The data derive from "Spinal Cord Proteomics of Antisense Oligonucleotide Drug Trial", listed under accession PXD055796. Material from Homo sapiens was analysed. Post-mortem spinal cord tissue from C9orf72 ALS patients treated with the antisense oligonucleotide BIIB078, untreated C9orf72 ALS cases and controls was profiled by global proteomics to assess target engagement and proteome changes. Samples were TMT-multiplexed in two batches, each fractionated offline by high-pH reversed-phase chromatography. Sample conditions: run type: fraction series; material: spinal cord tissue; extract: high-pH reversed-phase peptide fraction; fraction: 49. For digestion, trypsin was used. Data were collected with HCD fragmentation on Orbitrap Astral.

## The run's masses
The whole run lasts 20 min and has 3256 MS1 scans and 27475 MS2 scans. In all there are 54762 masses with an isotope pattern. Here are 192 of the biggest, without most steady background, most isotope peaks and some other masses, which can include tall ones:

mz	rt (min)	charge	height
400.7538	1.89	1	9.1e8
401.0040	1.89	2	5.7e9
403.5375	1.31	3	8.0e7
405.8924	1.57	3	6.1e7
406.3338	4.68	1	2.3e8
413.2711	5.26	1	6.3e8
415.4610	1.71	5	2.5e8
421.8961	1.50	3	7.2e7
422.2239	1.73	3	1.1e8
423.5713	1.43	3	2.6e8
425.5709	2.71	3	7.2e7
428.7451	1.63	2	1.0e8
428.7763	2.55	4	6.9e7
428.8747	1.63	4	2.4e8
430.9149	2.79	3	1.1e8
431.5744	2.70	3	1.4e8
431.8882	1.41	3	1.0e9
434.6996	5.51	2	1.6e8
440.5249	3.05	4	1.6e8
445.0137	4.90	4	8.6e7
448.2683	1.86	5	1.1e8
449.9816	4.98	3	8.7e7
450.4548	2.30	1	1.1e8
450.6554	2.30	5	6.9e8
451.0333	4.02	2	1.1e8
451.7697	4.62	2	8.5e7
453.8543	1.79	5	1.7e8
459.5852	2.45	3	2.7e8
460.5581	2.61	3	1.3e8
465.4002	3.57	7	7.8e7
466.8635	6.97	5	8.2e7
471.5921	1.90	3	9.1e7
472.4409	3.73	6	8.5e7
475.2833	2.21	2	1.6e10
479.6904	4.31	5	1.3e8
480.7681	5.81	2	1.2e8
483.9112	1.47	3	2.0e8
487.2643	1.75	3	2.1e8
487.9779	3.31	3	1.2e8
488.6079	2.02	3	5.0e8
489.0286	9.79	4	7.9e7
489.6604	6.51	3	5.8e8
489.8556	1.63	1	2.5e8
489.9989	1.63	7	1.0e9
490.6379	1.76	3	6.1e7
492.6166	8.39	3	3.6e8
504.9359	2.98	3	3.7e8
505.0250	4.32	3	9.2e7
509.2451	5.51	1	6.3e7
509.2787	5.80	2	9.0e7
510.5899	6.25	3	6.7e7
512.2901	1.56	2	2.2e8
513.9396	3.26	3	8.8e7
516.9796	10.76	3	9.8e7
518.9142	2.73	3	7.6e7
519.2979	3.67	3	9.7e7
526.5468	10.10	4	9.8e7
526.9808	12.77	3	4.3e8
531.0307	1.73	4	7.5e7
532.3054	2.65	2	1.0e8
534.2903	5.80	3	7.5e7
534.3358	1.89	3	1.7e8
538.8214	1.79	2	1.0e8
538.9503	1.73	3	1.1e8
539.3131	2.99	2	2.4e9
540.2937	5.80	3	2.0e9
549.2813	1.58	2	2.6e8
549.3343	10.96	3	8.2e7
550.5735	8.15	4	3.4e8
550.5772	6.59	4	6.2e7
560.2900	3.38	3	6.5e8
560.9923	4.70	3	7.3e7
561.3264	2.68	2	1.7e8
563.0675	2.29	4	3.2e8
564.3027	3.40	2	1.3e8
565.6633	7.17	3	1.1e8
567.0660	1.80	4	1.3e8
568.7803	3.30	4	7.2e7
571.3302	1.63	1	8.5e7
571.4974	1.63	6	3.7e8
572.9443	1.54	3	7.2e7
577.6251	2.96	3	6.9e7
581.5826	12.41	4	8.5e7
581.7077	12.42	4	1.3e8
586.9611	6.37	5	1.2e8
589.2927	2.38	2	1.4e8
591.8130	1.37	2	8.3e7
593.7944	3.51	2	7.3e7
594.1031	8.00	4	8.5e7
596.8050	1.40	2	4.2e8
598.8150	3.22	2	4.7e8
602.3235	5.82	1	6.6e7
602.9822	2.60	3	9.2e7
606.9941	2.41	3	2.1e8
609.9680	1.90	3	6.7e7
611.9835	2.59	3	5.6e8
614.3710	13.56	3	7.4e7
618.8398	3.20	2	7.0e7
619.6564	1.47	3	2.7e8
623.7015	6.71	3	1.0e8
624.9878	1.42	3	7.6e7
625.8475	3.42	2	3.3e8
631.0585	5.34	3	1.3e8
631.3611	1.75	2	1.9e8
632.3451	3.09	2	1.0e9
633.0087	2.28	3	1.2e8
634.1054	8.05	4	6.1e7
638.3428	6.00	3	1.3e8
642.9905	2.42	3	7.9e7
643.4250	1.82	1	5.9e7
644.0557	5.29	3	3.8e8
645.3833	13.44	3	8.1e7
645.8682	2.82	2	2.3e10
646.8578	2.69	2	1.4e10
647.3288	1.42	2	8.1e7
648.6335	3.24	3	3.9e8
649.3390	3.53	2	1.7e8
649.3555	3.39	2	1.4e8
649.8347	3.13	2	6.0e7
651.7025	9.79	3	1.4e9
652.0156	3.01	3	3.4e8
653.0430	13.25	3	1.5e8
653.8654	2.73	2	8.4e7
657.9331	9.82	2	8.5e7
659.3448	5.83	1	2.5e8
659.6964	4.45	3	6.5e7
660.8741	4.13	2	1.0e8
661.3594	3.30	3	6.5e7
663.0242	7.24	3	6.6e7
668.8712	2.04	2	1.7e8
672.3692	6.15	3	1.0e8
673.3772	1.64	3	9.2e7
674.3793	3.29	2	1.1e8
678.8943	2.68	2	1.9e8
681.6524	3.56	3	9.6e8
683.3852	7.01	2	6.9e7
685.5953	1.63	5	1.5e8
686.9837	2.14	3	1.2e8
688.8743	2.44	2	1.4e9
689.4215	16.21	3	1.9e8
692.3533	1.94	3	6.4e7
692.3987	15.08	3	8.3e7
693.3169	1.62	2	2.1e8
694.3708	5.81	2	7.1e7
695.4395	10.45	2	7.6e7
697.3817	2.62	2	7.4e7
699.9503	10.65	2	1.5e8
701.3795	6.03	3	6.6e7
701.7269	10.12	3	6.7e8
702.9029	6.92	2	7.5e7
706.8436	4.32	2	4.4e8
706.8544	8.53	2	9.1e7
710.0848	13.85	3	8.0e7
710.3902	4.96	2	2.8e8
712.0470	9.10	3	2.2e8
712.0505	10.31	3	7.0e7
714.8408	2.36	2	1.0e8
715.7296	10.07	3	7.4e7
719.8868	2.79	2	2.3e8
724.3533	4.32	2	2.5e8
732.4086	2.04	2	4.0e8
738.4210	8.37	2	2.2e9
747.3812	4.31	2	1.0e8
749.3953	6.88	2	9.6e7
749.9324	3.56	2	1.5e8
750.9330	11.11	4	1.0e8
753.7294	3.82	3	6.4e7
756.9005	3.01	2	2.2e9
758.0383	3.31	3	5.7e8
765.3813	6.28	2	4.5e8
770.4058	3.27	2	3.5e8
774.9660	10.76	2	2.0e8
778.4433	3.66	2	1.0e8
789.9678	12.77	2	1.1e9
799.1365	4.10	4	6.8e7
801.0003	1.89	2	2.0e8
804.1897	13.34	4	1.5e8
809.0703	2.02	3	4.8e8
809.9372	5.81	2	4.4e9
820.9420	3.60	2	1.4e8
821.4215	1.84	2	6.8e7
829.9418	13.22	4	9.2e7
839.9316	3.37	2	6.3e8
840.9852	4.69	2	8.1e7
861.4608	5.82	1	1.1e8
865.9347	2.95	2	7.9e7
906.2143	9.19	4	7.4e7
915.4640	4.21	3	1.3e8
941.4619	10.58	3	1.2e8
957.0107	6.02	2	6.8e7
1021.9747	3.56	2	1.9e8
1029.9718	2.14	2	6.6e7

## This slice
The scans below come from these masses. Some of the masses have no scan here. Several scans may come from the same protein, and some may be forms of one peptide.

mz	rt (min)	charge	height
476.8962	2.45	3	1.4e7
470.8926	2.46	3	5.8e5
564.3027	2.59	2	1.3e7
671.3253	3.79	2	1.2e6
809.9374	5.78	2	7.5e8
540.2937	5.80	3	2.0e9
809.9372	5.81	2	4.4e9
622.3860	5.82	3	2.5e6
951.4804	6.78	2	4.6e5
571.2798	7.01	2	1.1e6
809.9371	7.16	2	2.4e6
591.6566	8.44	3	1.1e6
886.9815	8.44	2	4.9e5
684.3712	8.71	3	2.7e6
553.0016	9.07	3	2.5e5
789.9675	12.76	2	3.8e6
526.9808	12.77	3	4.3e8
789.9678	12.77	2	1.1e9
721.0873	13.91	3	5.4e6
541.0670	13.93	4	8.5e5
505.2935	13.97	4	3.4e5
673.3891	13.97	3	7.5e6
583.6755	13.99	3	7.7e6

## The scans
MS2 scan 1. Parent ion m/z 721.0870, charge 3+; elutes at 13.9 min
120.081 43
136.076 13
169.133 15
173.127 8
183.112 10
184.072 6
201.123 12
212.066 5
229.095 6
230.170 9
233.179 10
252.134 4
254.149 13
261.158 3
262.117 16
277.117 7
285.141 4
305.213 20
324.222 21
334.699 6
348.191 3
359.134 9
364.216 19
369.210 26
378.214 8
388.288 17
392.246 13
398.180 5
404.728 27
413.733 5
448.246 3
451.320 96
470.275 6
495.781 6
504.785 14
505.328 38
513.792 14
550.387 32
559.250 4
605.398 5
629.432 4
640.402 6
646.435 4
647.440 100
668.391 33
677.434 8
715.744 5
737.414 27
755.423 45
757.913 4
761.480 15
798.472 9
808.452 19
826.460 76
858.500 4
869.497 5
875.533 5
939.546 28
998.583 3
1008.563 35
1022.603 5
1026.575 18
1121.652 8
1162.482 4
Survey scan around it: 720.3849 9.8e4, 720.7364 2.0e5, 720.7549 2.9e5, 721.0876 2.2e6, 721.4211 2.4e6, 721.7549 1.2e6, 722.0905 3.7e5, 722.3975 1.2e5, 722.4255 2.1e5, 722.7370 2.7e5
Best hit: (+304.21)-SLYSAISLFNNPVK(+304.21), very strong
Source protein: Asporin (ASPN, Q9BXN1)
Fragment matches: [(120.08, "Imm-F"), (136.08, "Imm-Y"), (173.13, "internal IS-CO"), (183.11, "internal IS-H2O"), (201.12, "internal IS"), (229.10, "internal NN"), (261.16, "internal LF"), (262.12, "internal FN"), (305.21, "intact tag"), (324.22, "y3++"), (348.19, "internal SLF"), (392.25, "b1"), (451.32, "y1"), (505.33, "b2"), (550.39, "y2"), (629.43, "y3-H2O"), (640.40, "a3"), (647.44, "y3"), (668.39, "b3"), (737.41, "b4-H2O"), (755.42, "b4"), (761.48, "y4"), (808.45, "b5-H2O"), (826.46, "b5"), (858.50, "y5-NH3"), (875.53, "y5"), (939.55, "b6"), (998.58, "a7"), (1008.56, "b7-H2O"), (1022.60, "y6"), (1026.58, "b7"), (1121.65, "b8-H2O")]

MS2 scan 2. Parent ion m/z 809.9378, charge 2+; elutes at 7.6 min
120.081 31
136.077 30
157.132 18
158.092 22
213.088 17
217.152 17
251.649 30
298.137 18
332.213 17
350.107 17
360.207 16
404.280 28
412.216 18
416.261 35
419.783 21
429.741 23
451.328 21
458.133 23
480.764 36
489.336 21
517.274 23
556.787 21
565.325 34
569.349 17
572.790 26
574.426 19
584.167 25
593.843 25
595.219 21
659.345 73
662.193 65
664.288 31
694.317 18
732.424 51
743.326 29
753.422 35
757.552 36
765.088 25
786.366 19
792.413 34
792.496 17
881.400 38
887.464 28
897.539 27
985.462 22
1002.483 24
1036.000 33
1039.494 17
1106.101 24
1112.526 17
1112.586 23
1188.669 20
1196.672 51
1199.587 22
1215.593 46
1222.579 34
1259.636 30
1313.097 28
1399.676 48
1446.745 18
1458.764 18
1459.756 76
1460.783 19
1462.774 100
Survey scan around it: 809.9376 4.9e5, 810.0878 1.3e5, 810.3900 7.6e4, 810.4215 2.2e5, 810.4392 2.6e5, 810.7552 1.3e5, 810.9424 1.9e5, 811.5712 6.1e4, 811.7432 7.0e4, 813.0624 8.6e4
Best hit: (+304.21)-VNVDEVGGEALGR, strong
Source protein: Hemoglobin subunit beta (HBB, P68871) (or a close relative)
Fragment matches: [(158.09, "y1-NH3"), (404.28, "b1"), (416.26, "y4"), (659.35, "y7"), (732.42, "b4"), (887.46, "y9"), (985.46, "y10-NH3"), (1002.48, "y10"), (1215.59, "y12")]

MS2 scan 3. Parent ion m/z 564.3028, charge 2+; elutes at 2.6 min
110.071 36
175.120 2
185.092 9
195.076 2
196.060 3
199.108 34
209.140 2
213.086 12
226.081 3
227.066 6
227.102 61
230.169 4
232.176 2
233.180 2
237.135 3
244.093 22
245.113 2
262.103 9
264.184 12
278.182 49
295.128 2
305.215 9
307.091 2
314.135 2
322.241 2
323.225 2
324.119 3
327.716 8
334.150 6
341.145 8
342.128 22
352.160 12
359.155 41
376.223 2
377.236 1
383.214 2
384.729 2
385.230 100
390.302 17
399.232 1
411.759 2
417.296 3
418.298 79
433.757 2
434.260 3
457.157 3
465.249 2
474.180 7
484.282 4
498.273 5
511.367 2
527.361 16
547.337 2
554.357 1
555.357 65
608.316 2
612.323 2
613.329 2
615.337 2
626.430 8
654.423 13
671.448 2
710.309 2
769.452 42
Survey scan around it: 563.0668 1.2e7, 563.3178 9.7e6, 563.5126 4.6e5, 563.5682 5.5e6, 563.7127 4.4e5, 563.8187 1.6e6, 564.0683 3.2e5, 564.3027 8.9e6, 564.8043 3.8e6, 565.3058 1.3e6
Best hit: (+304.21)-LHVDPEN, very strong
Source protein: Hemoglobin subunit beta (HBB, P68871) (or a close relative)
Fragment matches: [(110.07, "Imm-H"), (185.09, "internal DP-CO"), (199.11, "internal PE-CO"), (209.14, "internal HV-CO"), (213.09, "internal DP"), (227.10, "internal PE"), (237.14, "internal HV"), (244.09, "y2-H2O"), (262.10, "y2"), (305.22, "intact tag"), (341.15, "y3-H2O"), (342.13, "y3-NH3"), (352.16, "internal HVD"), (359.16, "y3"), (376.22, "b4-H2O++"), (385.23, "b4++"), (390.30, "a1"), (418.30, "b1"), (433.76, "b5++"), (457.16, "y4-NH3"), (474.18, "y4"), (498.27, "b6++"), (527.36, "a2"), (555.36, "b2"), (626.43, "a3"), (654.42, "b3"), (710.31, "y6"), (769.45, "b4")]

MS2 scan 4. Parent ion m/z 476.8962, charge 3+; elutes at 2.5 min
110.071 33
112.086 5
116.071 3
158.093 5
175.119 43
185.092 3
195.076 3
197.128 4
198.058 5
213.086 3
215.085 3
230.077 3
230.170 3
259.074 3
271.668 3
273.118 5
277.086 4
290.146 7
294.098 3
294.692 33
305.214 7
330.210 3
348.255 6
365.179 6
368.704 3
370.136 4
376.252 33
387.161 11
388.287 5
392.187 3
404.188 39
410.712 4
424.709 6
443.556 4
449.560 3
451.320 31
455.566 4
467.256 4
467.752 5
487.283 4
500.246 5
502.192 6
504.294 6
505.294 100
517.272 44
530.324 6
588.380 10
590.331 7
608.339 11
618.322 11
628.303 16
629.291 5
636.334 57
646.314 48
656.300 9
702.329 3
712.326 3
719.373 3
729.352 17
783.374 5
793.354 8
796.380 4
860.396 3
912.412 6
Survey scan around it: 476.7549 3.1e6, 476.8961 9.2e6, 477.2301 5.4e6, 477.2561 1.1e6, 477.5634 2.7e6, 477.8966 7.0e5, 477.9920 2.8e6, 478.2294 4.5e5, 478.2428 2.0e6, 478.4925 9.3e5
Best hit: (+304.21)-AEMM(+15.99)ELNDR, very strong
Source protein: Glial fibrillary acidic protein (GFAP, P14136)
Fragment matches: [(112.09, "Imm-R-NH3"), (158.09, "y1-NH3"), (175.12, "y1"), (230.08, "internal ND"), (259.07, "internal M(+15.99)E-H2O"), (273.12, "y2-NH3"), (277.09, "internal M(+15.99)E"), (290.15, "y2"), (305.21, "intact tag"), (348.26, "a1"), (376.25, "b1"), (387.16, "y3-NH3"), (404.19, "y3"), (455.57, "p-CH4SO+++"), (487.28, "b2-H2O"), (500.25, "y4-NH3"), (505.29, "b2"), (517.27, "y4"), (608.34, "a3"), (618.32, "b3-H2O"), (628.30, "y5-H2O"), (629.29, "y5-NH3"), (636.33, "b3"), (646.31, "y5"), (719.37, "b4-CH4SO"), (729.35, "y6-CH4SO"), (783.37, "b4"), (793.35, "y6"), (860.40, "y7-CH4SO"), (912.41, "b5")]

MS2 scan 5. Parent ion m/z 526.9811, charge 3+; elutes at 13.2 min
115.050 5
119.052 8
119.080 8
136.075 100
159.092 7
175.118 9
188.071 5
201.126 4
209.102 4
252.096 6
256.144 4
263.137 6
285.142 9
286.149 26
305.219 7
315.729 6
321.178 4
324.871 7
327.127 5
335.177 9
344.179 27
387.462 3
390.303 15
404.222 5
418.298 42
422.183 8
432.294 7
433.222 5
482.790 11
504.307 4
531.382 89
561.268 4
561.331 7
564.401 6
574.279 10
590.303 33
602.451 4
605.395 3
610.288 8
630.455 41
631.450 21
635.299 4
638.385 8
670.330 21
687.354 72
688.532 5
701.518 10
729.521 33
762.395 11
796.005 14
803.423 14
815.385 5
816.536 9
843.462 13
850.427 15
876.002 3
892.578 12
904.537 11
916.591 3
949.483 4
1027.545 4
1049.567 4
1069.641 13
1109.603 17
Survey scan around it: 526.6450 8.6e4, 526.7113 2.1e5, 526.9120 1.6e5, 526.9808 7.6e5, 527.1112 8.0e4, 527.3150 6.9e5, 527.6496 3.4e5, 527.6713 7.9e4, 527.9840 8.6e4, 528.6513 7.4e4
Best hit: (+304.21)-LLVVYPWTQR, very strong
Source protein: Hemoglobin subunit beta (HBB, P68871) (or a close relative)
Fragment matches: [(136.08, "Imm-Y"), (159.09, "Imm-W"), (175.12, "y1"), (263.14, "internal VY"), (286.15, "y2-NH3"), (335.18, "y5-H2O++"), (344.18, "y5++"), (390.30, "a1"), (404.22, "y3"), (418.30, "b1"), (531.38, "b2"), (590.30, "y4"), (602.45, "a3"), (630.46, "b3"), (670.33, "y5-NH3"), (687.35, "y5"), (701.52, "a4"), (729.52, "b4"), (850.43, "y6"), (892.58, "b5"), (949.48, "y7")]

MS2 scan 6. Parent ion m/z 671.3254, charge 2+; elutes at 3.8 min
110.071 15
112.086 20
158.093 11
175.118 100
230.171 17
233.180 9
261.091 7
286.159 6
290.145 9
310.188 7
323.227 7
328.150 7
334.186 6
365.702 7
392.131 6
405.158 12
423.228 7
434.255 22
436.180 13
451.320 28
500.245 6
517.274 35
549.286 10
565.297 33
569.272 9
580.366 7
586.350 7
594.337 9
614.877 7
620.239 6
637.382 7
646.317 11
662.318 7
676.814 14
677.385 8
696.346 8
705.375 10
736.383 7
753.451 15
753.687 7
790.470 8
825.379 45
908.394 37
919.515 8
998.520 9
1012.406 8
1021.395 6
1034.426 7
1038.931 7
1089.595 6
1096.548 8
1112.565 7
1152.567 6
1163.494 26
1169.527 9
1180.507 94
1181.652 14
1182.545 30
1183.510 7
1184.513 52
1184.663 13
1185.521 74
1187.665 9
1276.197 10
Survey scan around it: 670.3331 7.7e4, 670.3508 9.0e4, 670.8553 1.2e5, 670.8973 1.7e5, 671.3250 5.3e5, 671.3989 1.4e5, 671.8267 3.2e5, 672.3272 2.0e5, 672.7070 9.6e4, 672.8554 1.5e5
Relative to scan 4, this peptide measures about 87.03 Da lighter. Shared peaks include scan 4's y1, y2, y4 and y5. Shifted by that mass: that scan's b4 to 696.35 (b3 here), b5 to 825.38 (b4 here).
Best hit: (+304.21)-EMMELNDR, very strong
Source protein: Glial fibrillary acidic protein (GFAP, P14136)
Fragment matches: [(112.09, "Imm-R-NH3"), (158.09, "y1-NH3"), (175.12, "y1"), (290.15, "y2"), (392.13, "internal MME"), (434.26, "b1"), (500.25, "y4-NH3"), (517.27, "y4"), (565.30, "b2"), (646.32, "y5"), (662.32, "p-H2O++"), (696.35, "b3"), (825.38, "b4"), (908.39, "y7")]

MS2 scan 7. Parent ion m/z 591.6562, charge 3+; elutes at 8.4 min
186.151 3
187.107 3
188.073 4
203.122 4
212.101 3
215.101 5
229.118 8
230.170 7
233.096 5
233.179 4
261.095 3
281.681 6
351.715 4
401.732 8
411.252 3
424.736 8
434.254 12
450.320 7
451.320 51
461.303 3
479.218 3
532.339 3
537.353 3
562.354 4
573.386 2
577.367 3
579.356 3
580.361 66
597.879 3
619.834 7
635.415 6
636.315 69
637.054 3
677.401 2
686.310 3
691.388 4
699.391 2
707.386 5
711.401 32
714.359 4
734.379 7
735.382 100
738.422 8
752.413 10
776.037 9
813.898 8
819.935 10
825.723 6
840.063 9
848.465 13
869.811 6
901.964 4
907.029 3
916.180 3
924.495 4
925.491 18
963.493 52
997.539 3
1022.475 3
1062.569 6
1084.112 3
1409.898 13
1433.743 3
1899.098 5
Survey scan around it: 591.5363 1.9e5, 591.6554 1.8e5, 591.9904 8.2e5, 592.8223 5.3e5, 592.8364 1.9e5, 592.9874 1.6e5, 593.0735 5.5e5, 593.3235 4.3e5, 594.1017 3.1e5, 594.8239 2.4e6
Best hit: (+304.21)-ESDVIDVMEK(+304.21), very strong
Source protein: Sorbin and SH3 domain-containing protein 2 (SORBS2, O94875)
Fragment matches: [(187.11, "internal DV-CO"), (215.10, "internal DV"), (229.12, "internal ID"), (281.68, "y2-H2O++"), (434.25, "b1"), (451.32, "y1"), (562.35, "y2-H2O"), (580.36, "y2"), (636.32, "b3"), (707.39, "a4"), (711.40, "y3"), (735.38, "b4"), (848.47, "b5"), (925.49, "y5"), (963.49, "b6"), (1062.57, "b7")]

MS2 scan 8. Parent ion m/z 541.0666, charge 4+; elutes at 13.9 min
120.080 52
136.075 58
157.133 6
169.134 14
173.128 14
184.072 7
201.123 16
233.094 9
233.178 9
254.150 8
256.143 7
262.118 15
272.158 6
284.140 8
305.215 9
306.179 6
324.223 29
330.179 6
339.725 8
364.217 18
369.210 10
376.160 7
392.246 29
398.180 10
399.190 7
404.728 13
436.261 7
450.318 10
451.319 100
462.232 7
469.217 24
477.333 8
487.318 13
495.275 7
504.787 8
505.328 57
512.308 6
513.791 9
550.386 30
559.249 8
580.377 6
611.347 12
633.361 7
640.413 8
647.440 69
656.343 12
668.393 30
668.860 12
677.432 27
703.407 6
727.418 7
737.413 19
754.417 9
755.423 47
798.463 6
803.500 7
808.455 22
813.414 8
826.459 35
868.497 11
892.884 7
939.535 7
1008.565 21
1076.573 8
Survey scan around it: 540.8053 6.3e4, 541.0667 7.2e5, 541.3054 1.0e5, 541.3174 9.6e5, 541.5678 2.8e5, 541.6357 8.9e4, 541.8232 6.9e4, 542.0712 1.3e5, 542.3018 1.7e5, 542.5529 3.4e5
The same neutral mass as scan 1, in a different charge state and at about the same time. Recurring here: scan 1's b3, b4, b5, b6, y1, y2, y3 and y3++.
Best hit: (+304.21)-SLYSAISLFNNPVK(+304.21), very strong
Source protein: Asporin (ASPN, Q9BXN1)
Fragment matches: [(120.08, "Imm-F"), (136.08, "Imm-Y"), (173.13, "internal IS-CO"), (201.12, "internal IS"), (254.15, "internal SAI-H2O"), (262.12, "internal FN"), (272.16, "internal SAI"), (305.22, "intact tag"), (324.22, "y3++"), (376.16, "internal FNN"), (392.25, "b1"), (451.32, "y1"), (462.23, "internal SLFN"), (477.33, "a2"), (487.32, "b2-H2O"), (505.33, "b2"), (550.39, "y2"), (647.44, "y3"), (668.39, "b3"), (737.41, "b4-H2O"), (755.42, "b4"), (798.46, "a5"), (808.46, "b5-H2O"), (826.46, "b5"), (939.54, "b6"), (1008.57, "b7-H2O")]

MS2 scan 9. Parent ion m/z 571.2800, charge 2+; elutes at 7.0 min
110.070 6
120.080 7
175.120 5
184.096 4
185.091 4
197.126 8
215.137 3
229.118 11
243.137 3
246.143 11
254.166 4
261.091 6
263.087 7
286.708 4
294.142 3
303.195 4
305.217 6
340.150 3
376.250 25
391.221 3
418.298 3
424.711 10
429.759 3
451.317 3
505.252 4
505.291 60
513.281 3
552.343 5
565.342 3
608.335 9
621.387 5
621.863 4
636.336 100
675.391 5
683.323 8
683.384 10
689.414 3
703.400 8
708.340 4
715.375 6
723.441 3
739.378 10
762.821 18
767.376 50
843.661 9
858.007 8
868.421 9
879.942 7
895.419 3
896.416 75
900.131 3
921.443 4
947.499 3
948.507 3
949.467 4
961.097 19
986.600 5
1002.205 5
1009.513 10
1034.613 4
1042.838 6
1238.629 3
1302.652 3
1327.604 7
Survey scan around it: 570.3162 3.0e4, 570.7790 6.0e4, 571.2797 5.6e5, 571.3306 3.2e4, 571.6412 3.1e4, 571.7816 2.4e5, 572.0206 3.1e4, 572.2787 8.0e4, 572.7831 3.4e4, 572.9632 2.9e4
Compared with scan 4, this peptide measures about 287.12 Da lighter. Recurring here: that scan's b1, b2 and b3.
Best hit: (+304.21)-AEMMELN, strong
Source protein: Glial fibrillary acidic protein (GFAP, P14136)
Fragment matches: [(229.12, "y2-NH3"), (246.14, "y2"), (261.09, "internal EM"), (263.09, "internal MM"), (376.25, "b1"), (505.29, "b2"), (608.34, "a3"), (636.34, "b3"), (739.38, "a4"), (767.38, "b4"), (868.42, "a5"), (896.42, "b5"), (1009.51, "b6")]

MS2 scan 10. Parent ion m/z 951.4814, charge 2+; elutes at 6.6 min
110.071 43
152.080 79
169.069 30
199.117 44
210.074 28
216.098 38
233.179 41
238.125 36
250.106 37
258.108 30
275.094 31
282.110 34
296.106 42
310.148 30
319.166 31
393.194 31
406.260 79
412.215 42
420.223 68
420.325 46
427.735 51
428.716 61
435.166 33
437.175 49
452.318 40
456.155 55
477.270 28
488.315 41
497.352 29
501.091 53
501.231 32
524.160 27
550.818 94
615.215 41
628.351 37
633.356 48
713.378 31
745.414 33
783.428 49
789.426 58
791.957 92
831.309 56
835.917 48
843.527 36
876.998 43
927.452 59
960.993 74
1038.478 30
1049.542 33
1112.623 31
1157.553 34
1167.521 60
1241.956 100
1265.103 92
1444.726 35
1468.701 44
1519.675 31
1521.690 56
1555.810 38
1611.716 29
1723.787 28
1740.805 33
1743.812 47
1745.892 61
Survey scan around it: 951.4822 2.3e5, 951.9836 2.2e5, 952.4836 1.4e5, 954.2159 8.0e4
Best hit: (+304.21)-EMGYAATEQEISLR, strong
Source protein: Butyrophilin subfamily 3 member A3 (BTN3A3, O00478)
Fragment matches: [(406.26, "a1"), (488.32, "y4"), (745.41, "y6"), (927.45, "b6"), (1157.55, "b8"), (1468.70, "y13")]

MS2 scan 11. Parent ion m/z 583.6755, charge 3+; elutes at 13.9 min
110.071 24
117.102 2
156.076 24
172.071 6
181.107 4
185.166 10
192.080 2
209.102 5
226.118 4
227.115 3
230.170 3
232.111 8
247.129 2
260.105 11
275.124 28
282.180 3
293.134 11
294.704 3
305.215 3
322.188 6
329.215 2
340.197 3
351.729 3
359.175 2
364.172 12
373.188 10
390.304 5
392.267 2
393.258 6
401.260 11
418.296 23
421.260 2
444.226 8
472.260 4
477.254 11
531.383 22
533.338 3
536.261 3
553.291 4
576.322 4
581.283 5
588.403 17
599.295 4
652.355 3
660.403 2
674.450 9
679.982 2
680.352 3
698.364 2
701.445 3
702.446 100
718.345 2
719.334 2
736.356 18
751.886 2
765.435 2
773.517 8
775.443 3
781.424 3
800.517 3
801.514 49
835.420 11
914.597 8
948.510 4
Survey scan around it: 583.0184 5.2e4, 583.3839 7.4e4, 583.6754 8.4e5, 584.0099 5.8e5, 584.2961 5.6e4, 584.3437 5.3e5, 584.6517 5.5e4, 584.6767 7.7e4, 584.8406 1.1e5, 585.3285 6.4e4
Best hit: (+304.21)-LLGNVLVC(+57.02)VLAHH, very strong
Source protein: Hemoglobin subunit beta (HBB, P68871) (or a close relative)
Fragment matches: [(110.07, "Imm-H"), (156.08, "y1"), (172.07, "internal GN"), (181.11, "internal AH-CO"), (209.10, "internal AH"), (232.11, "internal VC(+57.02)-CO"), (260.11, "internal VC(+57.02)"), (275.12, "y2-H2O"), (293.13, "y2"), (305.22, "intact tag"), (322.19, "internal LAH"), (359.18, "internal VC(+57.02)V"), (364.17, "y3"), (373.19, "internal LVC(+57.02)"), (390.30, "a1"), (418.30, "b1"), (444.23, "internal C(+57.02)VLA"), (472.26, "internal VLVC(+57.02)"), (477.25, "y4"), (531.38, "b2"), (576.32, "y5"), (588.40, "b3"), (674.45, "a4"), (702.45, "b4"), (736.36, "y6"), (773.52, "a5"), (801.51, "b5"), (835.42, "y7"), (914.60, "b6"), (948.51, "y8")]

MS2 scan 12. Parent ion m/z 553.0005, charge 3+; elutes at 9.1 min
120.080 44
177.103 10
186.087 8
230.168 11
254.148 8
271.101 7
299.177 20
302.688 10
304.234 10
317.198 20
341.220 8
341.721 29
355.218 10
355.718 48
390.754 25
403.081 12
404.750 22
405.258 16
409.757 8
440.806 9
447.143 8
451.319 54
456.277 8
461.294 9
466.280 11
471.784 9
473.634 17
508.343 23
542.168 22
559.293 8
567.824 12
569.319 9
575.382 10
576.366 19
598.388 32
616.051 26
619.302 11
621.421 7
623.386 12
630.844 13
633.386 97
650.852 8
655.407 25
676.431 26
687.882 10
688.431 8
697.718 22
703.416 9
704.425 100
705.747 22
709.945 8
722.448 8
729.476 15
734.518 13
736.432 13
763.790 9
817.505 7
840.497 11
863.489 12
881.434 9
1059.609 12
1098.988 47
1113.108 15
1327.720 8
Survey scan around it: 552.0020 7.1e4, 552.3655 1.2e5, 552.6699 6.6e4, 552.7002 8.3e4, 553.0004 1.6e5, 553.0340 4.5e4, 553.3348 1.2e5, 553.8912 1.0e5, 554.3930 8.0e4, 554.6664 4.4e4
Best hit: (+304.21)-SLAGALNAGFK(+304.21), very strong
Source protein: Glial fibrillary acidic protein (GFAP, P14136)
Fragment matches: [(120.08, "Imm-F"), (451.32, "y1"), (576.37, "b3"), (598.39, "y2"), (633.39, "b4"), (655.41, "y3"), (676.43, "a5"), (704.43, "b5"), (817.51, "b6"), (1059.61, "b9")]

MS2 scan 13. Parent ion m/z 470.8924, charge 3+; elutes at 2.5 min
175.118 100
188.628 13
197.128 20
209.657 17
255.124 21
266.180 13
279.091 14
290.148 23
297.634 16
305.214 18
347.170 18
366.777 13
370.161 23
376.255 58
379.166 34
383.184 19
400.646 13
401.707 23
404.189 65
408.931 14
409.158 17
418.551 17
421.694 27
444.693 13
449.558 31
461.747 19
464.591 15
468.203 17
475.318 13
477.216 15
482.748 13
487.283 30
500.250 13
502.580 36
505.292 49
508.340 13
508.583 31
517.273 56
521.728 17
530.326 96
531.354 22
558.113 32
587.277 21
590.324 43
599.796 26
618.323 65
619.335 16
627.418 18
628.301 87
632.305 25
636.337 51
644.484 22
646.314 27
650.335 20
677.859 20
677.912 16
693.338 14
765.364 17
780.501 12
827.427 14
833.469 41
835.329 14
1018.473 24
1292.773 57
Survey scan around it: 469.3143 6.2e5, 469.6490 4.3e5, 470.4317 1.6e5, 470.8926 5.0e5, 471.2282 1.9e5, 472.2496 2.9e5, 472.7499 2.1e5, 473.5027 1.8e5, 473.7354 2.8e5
Relative to scan 4, this peptide measures about 18.01 Da lighter. The peaks in common include that scan's b1, y1, y2, y3, y4 and y5. Moved by the same mass: that scan's b2 to 487.28, b3 to 618.32, b4 to 765.36.
Best hit: (+304.21)-AE(-18.01)MM(+15.99)ELNDR, strong
Source protein: Glial fibrillary acidic protein (GFAP, P14136)
Fragment matches: [(175.12, "y1"), (290.15, "y2"), (305.21, "intact tag"), (376.26, "b1"), (404.19, "y3"), (449.56, "p-CH4SO+++"), (487.28, "b2"), (500.25, "y4-NH3"), (517.27, "y4"), (590.32, "a3"), (618.32, "b3"), (628.30, "y5-H2O"), (646.31, "y5"), (765.36, "b4")]

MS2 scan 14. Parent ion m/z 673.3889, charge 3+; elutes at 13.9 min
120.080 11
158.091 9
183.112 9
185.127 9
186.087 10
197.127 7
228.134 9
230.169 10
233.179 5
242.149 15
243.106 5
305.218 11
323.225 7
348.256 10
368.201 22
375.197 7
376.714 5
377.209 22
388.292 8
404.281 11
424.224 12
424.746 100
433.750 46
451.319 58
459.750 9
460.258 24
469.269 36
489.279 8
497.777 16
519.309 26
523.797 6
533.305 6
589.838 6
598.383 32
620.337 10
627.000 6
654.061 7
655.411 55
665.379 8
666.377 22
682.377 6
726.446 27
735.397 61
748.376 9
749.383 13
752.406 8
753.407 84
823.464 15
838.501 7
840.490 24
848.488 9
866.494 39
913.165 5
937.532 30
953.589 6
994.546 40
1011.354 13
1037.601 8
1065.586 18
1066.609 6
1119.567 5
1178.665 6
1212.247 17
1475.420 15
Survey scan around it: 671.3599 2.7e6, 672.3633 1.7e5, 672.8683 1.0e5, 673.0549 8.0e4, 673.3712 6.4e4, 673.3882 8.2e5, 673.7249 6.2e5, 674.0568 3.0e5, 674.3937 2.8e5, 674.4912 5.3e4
Against scan 12, this peptide measures about 361.17 Da heavier. Recurring here: scan 12's y1, y2 and y3. Moved by the same mass: that scan's b3 to 937.53 (b6 here), b4 to 994.55 (b7 here), b5 to 1065.59 (b8 here), b6 to 1178.67 (b9 here).
Best hit: (+304.21)-VDFSLAGALNAGFK(+304.21), very strong
Source protein: Glial fibrillary acidic protein (GFAP, P14136)
Fragment matches: [(120.08, "Imm-F"), (158.09, "internal NA-CO"), (185.13, "internal LA"), (186.09, "internal NA"), (228.13, "internal LN"), (242.15, "internal LAG"), (243.11, "internal NAG"), (404.28, "b1"), (451.32, "y1"), (519.31, "b2"), (598.38, "y2"), (655.41, "y3"), (666.38, "b3"), (726.45, "y4"), (735.40, "b4-H2O"), (753.41, "b4"), (823.46, "y5-NH3"), (838.50, "a5"), (840.49, "y5"), (848.49, "b5-H2O"), (866.49, "b5"), (937.53, "b6"), (994.55, "b7"), (1065.59, "b8"), (1178.67, "b9")]

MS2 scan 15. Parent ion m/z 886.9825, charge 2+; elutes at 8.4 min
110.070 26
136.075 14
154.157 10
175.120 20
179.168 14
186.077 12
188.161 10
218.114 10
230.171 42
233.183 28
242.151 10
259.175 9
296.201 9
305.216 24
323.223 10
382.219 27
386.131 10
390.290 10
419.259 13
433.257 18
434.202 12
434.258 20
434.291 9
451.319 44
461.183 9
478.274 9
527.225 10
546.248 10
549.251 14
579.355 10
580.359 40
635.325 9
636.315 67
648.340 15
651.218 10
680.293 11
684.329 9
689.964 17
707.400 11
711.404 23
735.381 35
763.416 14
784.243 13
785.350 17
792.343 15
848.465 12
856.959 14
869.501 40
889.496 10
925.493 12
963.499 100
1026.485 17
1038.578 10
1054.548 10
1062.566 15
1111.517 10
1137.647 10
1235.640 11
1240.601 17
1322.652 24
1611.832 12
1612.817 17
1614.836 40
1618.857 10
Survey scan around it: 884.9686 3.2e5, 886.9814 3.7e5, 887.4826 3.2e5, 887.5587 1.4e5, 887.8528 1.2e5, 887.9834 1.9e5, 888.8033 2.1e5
The same neutral mass as scan 7, in a different charge state and at about the same time. The peaks in common include scan 7's b4, b5, b6, b7, y1, y2, y3 and y5.
Best hit: (+304.21)-ESDVIDVMEK(+304.21), very strong
Source protein: Sorbin and SH3 domain-containing protein 2 (SORBS2, O94875)
Fragment matches: [(305.22, "intact tag"), (434.26, "b1"), (434.29, "y1-NH3"), (451.32, "y1"), (580.36, "y2"), (636.32, "b3"), (711.40, "y3"), (735.38, "b4"), (848.47, "b5"), (925.49, "y5"), (963.50, "b6"), (1038.58, "y6"), (1062.57, "b7"), (1137.65, "y7"), (1235.64, "y8-NH3"), (1322.65, "b9")]

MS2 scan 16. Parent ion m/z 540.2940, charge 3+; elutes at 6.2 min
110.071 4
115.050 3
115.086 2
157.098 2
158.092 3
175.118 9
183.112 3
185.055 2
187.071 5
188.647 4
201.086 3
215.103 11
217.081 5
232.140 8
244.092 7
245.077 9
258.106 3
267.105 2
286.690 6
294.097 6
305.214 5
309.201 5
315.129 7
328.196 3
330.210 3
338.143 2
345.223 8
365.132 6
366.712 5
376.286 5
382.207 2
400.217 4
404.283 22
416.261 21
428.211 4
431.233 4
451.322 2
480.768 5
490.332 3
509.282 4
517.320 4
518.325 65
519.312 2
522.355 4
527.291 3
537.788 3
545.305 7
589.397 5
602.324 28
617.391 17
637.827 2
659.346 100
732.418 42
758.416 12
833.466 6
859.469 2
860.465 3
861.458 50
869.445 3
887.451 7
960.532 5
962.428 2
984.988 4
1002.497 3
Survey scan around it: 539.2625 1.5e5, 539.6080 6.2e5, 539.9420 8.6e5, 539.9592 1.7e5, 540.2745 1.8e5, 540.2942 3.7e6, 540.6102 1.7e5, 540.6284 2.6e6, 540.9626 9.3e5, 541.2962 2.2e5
Same neutral mass as scan 2, at another charge. Shared peaks include that scan's b1, b4, y4, y7, y9 and y10.
Best hit: (+304.21)-VNVDEVGGEALGR, very strong
Source protein: Hemoglobin subunit beta (HBB, P68871) (or a close relative)
Fragment matches: [(115.05, "internal GG"), (157.10, "internal VG"), (158.09, "y1-NH3"), (175.12, "y1"), (187.07, "internal GE"), (201.09, "internal EA"), (215.10, "internal VD"), (217.08, "internal DE-CO"), (232.14, "y2"), (244.09, "internal GGE"), (245.08, "internal DE"), (258.11, "internal GEA"), (305.21, "intact tag"), (315.13, "internal GGEA"), (328.20, "y3-NH3"), (345.22, "y3"), (376.29, "a1"), (404.28, "b1"), (416.26, "y4"), (490.33, "a2"), (518.33, "b2"), (527.29, "y5-H2O"), (545.31, "y5"), (589.40, "a3"), (602.32, "y6"), (617.39, "b3"), (659.35, "y7"), (732.42, "b4"), (758.42, "y8"), (833.47, "a5"), (861.46, "b5"), (869.45, "y9-H2O"), (887.45, "y9"), (960.53, "b6"), (1002.50, "y10")]

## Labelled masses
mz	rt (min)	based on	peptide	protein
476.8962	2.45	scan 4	(+304.21)-AEMM(+15.99)ELNDR	GFAP
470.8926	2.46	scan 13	(+304.21)-AE(-18.01)MM(+15.99)ELNDR	GFAP
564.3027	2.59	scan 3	(+304.21)-LHVDPEN	HBB (or a close relative)
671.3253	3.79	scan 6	(+304.21)-EMMELNDR	GFAP
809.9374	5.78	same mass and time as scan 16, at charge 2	(+304.21)-VNVDEVGGEALGR	HBB (or a close relative)
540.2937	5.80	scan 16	(+304.21)-VNVDEVGGEALGR	HBB (or a close relative)
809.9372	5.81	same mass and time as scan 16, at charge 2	(+304.21)-VNVDEVGGEALGR	HBB (or a close relative)
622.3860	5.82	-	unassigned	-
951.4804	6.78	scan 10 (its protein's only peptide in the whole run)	(+304.21)-EMGYAATEQEISLR	BTN3A3 (rests on one peptide)
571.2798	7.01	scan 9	(+304.21)-AEMMELN	GFAP
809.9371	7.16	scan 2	(+304.21)-VNVDEVGGEALGR	HBB (or a close relative)
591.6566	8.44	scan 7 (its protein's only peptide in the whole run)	(+304.21)-ESDVIDVMEK(+304.21)	SORBS2 (rests on one peptide)
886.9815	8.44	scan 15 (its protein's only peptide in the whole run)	(+304.21)-ESDVIDVMEK(+304.21)	SORBS2 (rests on one peptide)
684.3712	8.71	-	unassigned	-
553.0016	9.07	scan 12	(+304.21)-SLAGALNAGFK(+304.21)	GFAP
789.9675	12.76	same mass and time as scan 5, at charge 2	(+304.21)-LLVVYPWTQR	HBB (or a close relative)
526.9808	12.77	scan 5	(+304.21)-LLVVYPWTQR	HBB (or a close relative)
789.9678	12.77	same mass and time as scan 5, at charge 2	(+304.21)-LLVVYPWTQR	HBB (or a close relative)
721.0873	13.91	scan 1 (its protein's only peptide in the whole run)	(+304.21)-SLYSAISLFNNPVK(+304.21)	ASPN (rests on one peptide)
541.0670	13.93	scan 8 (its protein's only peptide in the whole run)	(+304.21)-SLYSAISLFNNPVK(+304.21)	ASPN (rests on one peptide)
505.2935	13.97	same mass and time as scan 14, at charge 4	(+304.21)-VDFSLAGALNAGFK(+304.21)	GFAP
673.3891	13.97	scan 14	(+304.21)-VDFSLAGALNAGFK(+304.21)	GFAP
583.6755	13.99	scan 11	(+304.21)-LLGNVLVC(+57.02)VLAHH	HBB (or a close relative)

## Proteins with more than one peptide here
- Scans 2, 3, 5, 11 and 16: 4 peptides of Hemoglobin subunit beta (HBB, P68871). These scans cover residues 19-41, 97-103 and 106-118 of its 147 residues. 2 of the peptides could also come from a close relative.
- Scans 4, 6, 9, 12, 13 and 14: 5 peptides of Glial fibrillary acidic protein (GFAP, P14136). These scans cover residues 50-63 and 71-79 of its 432 residues.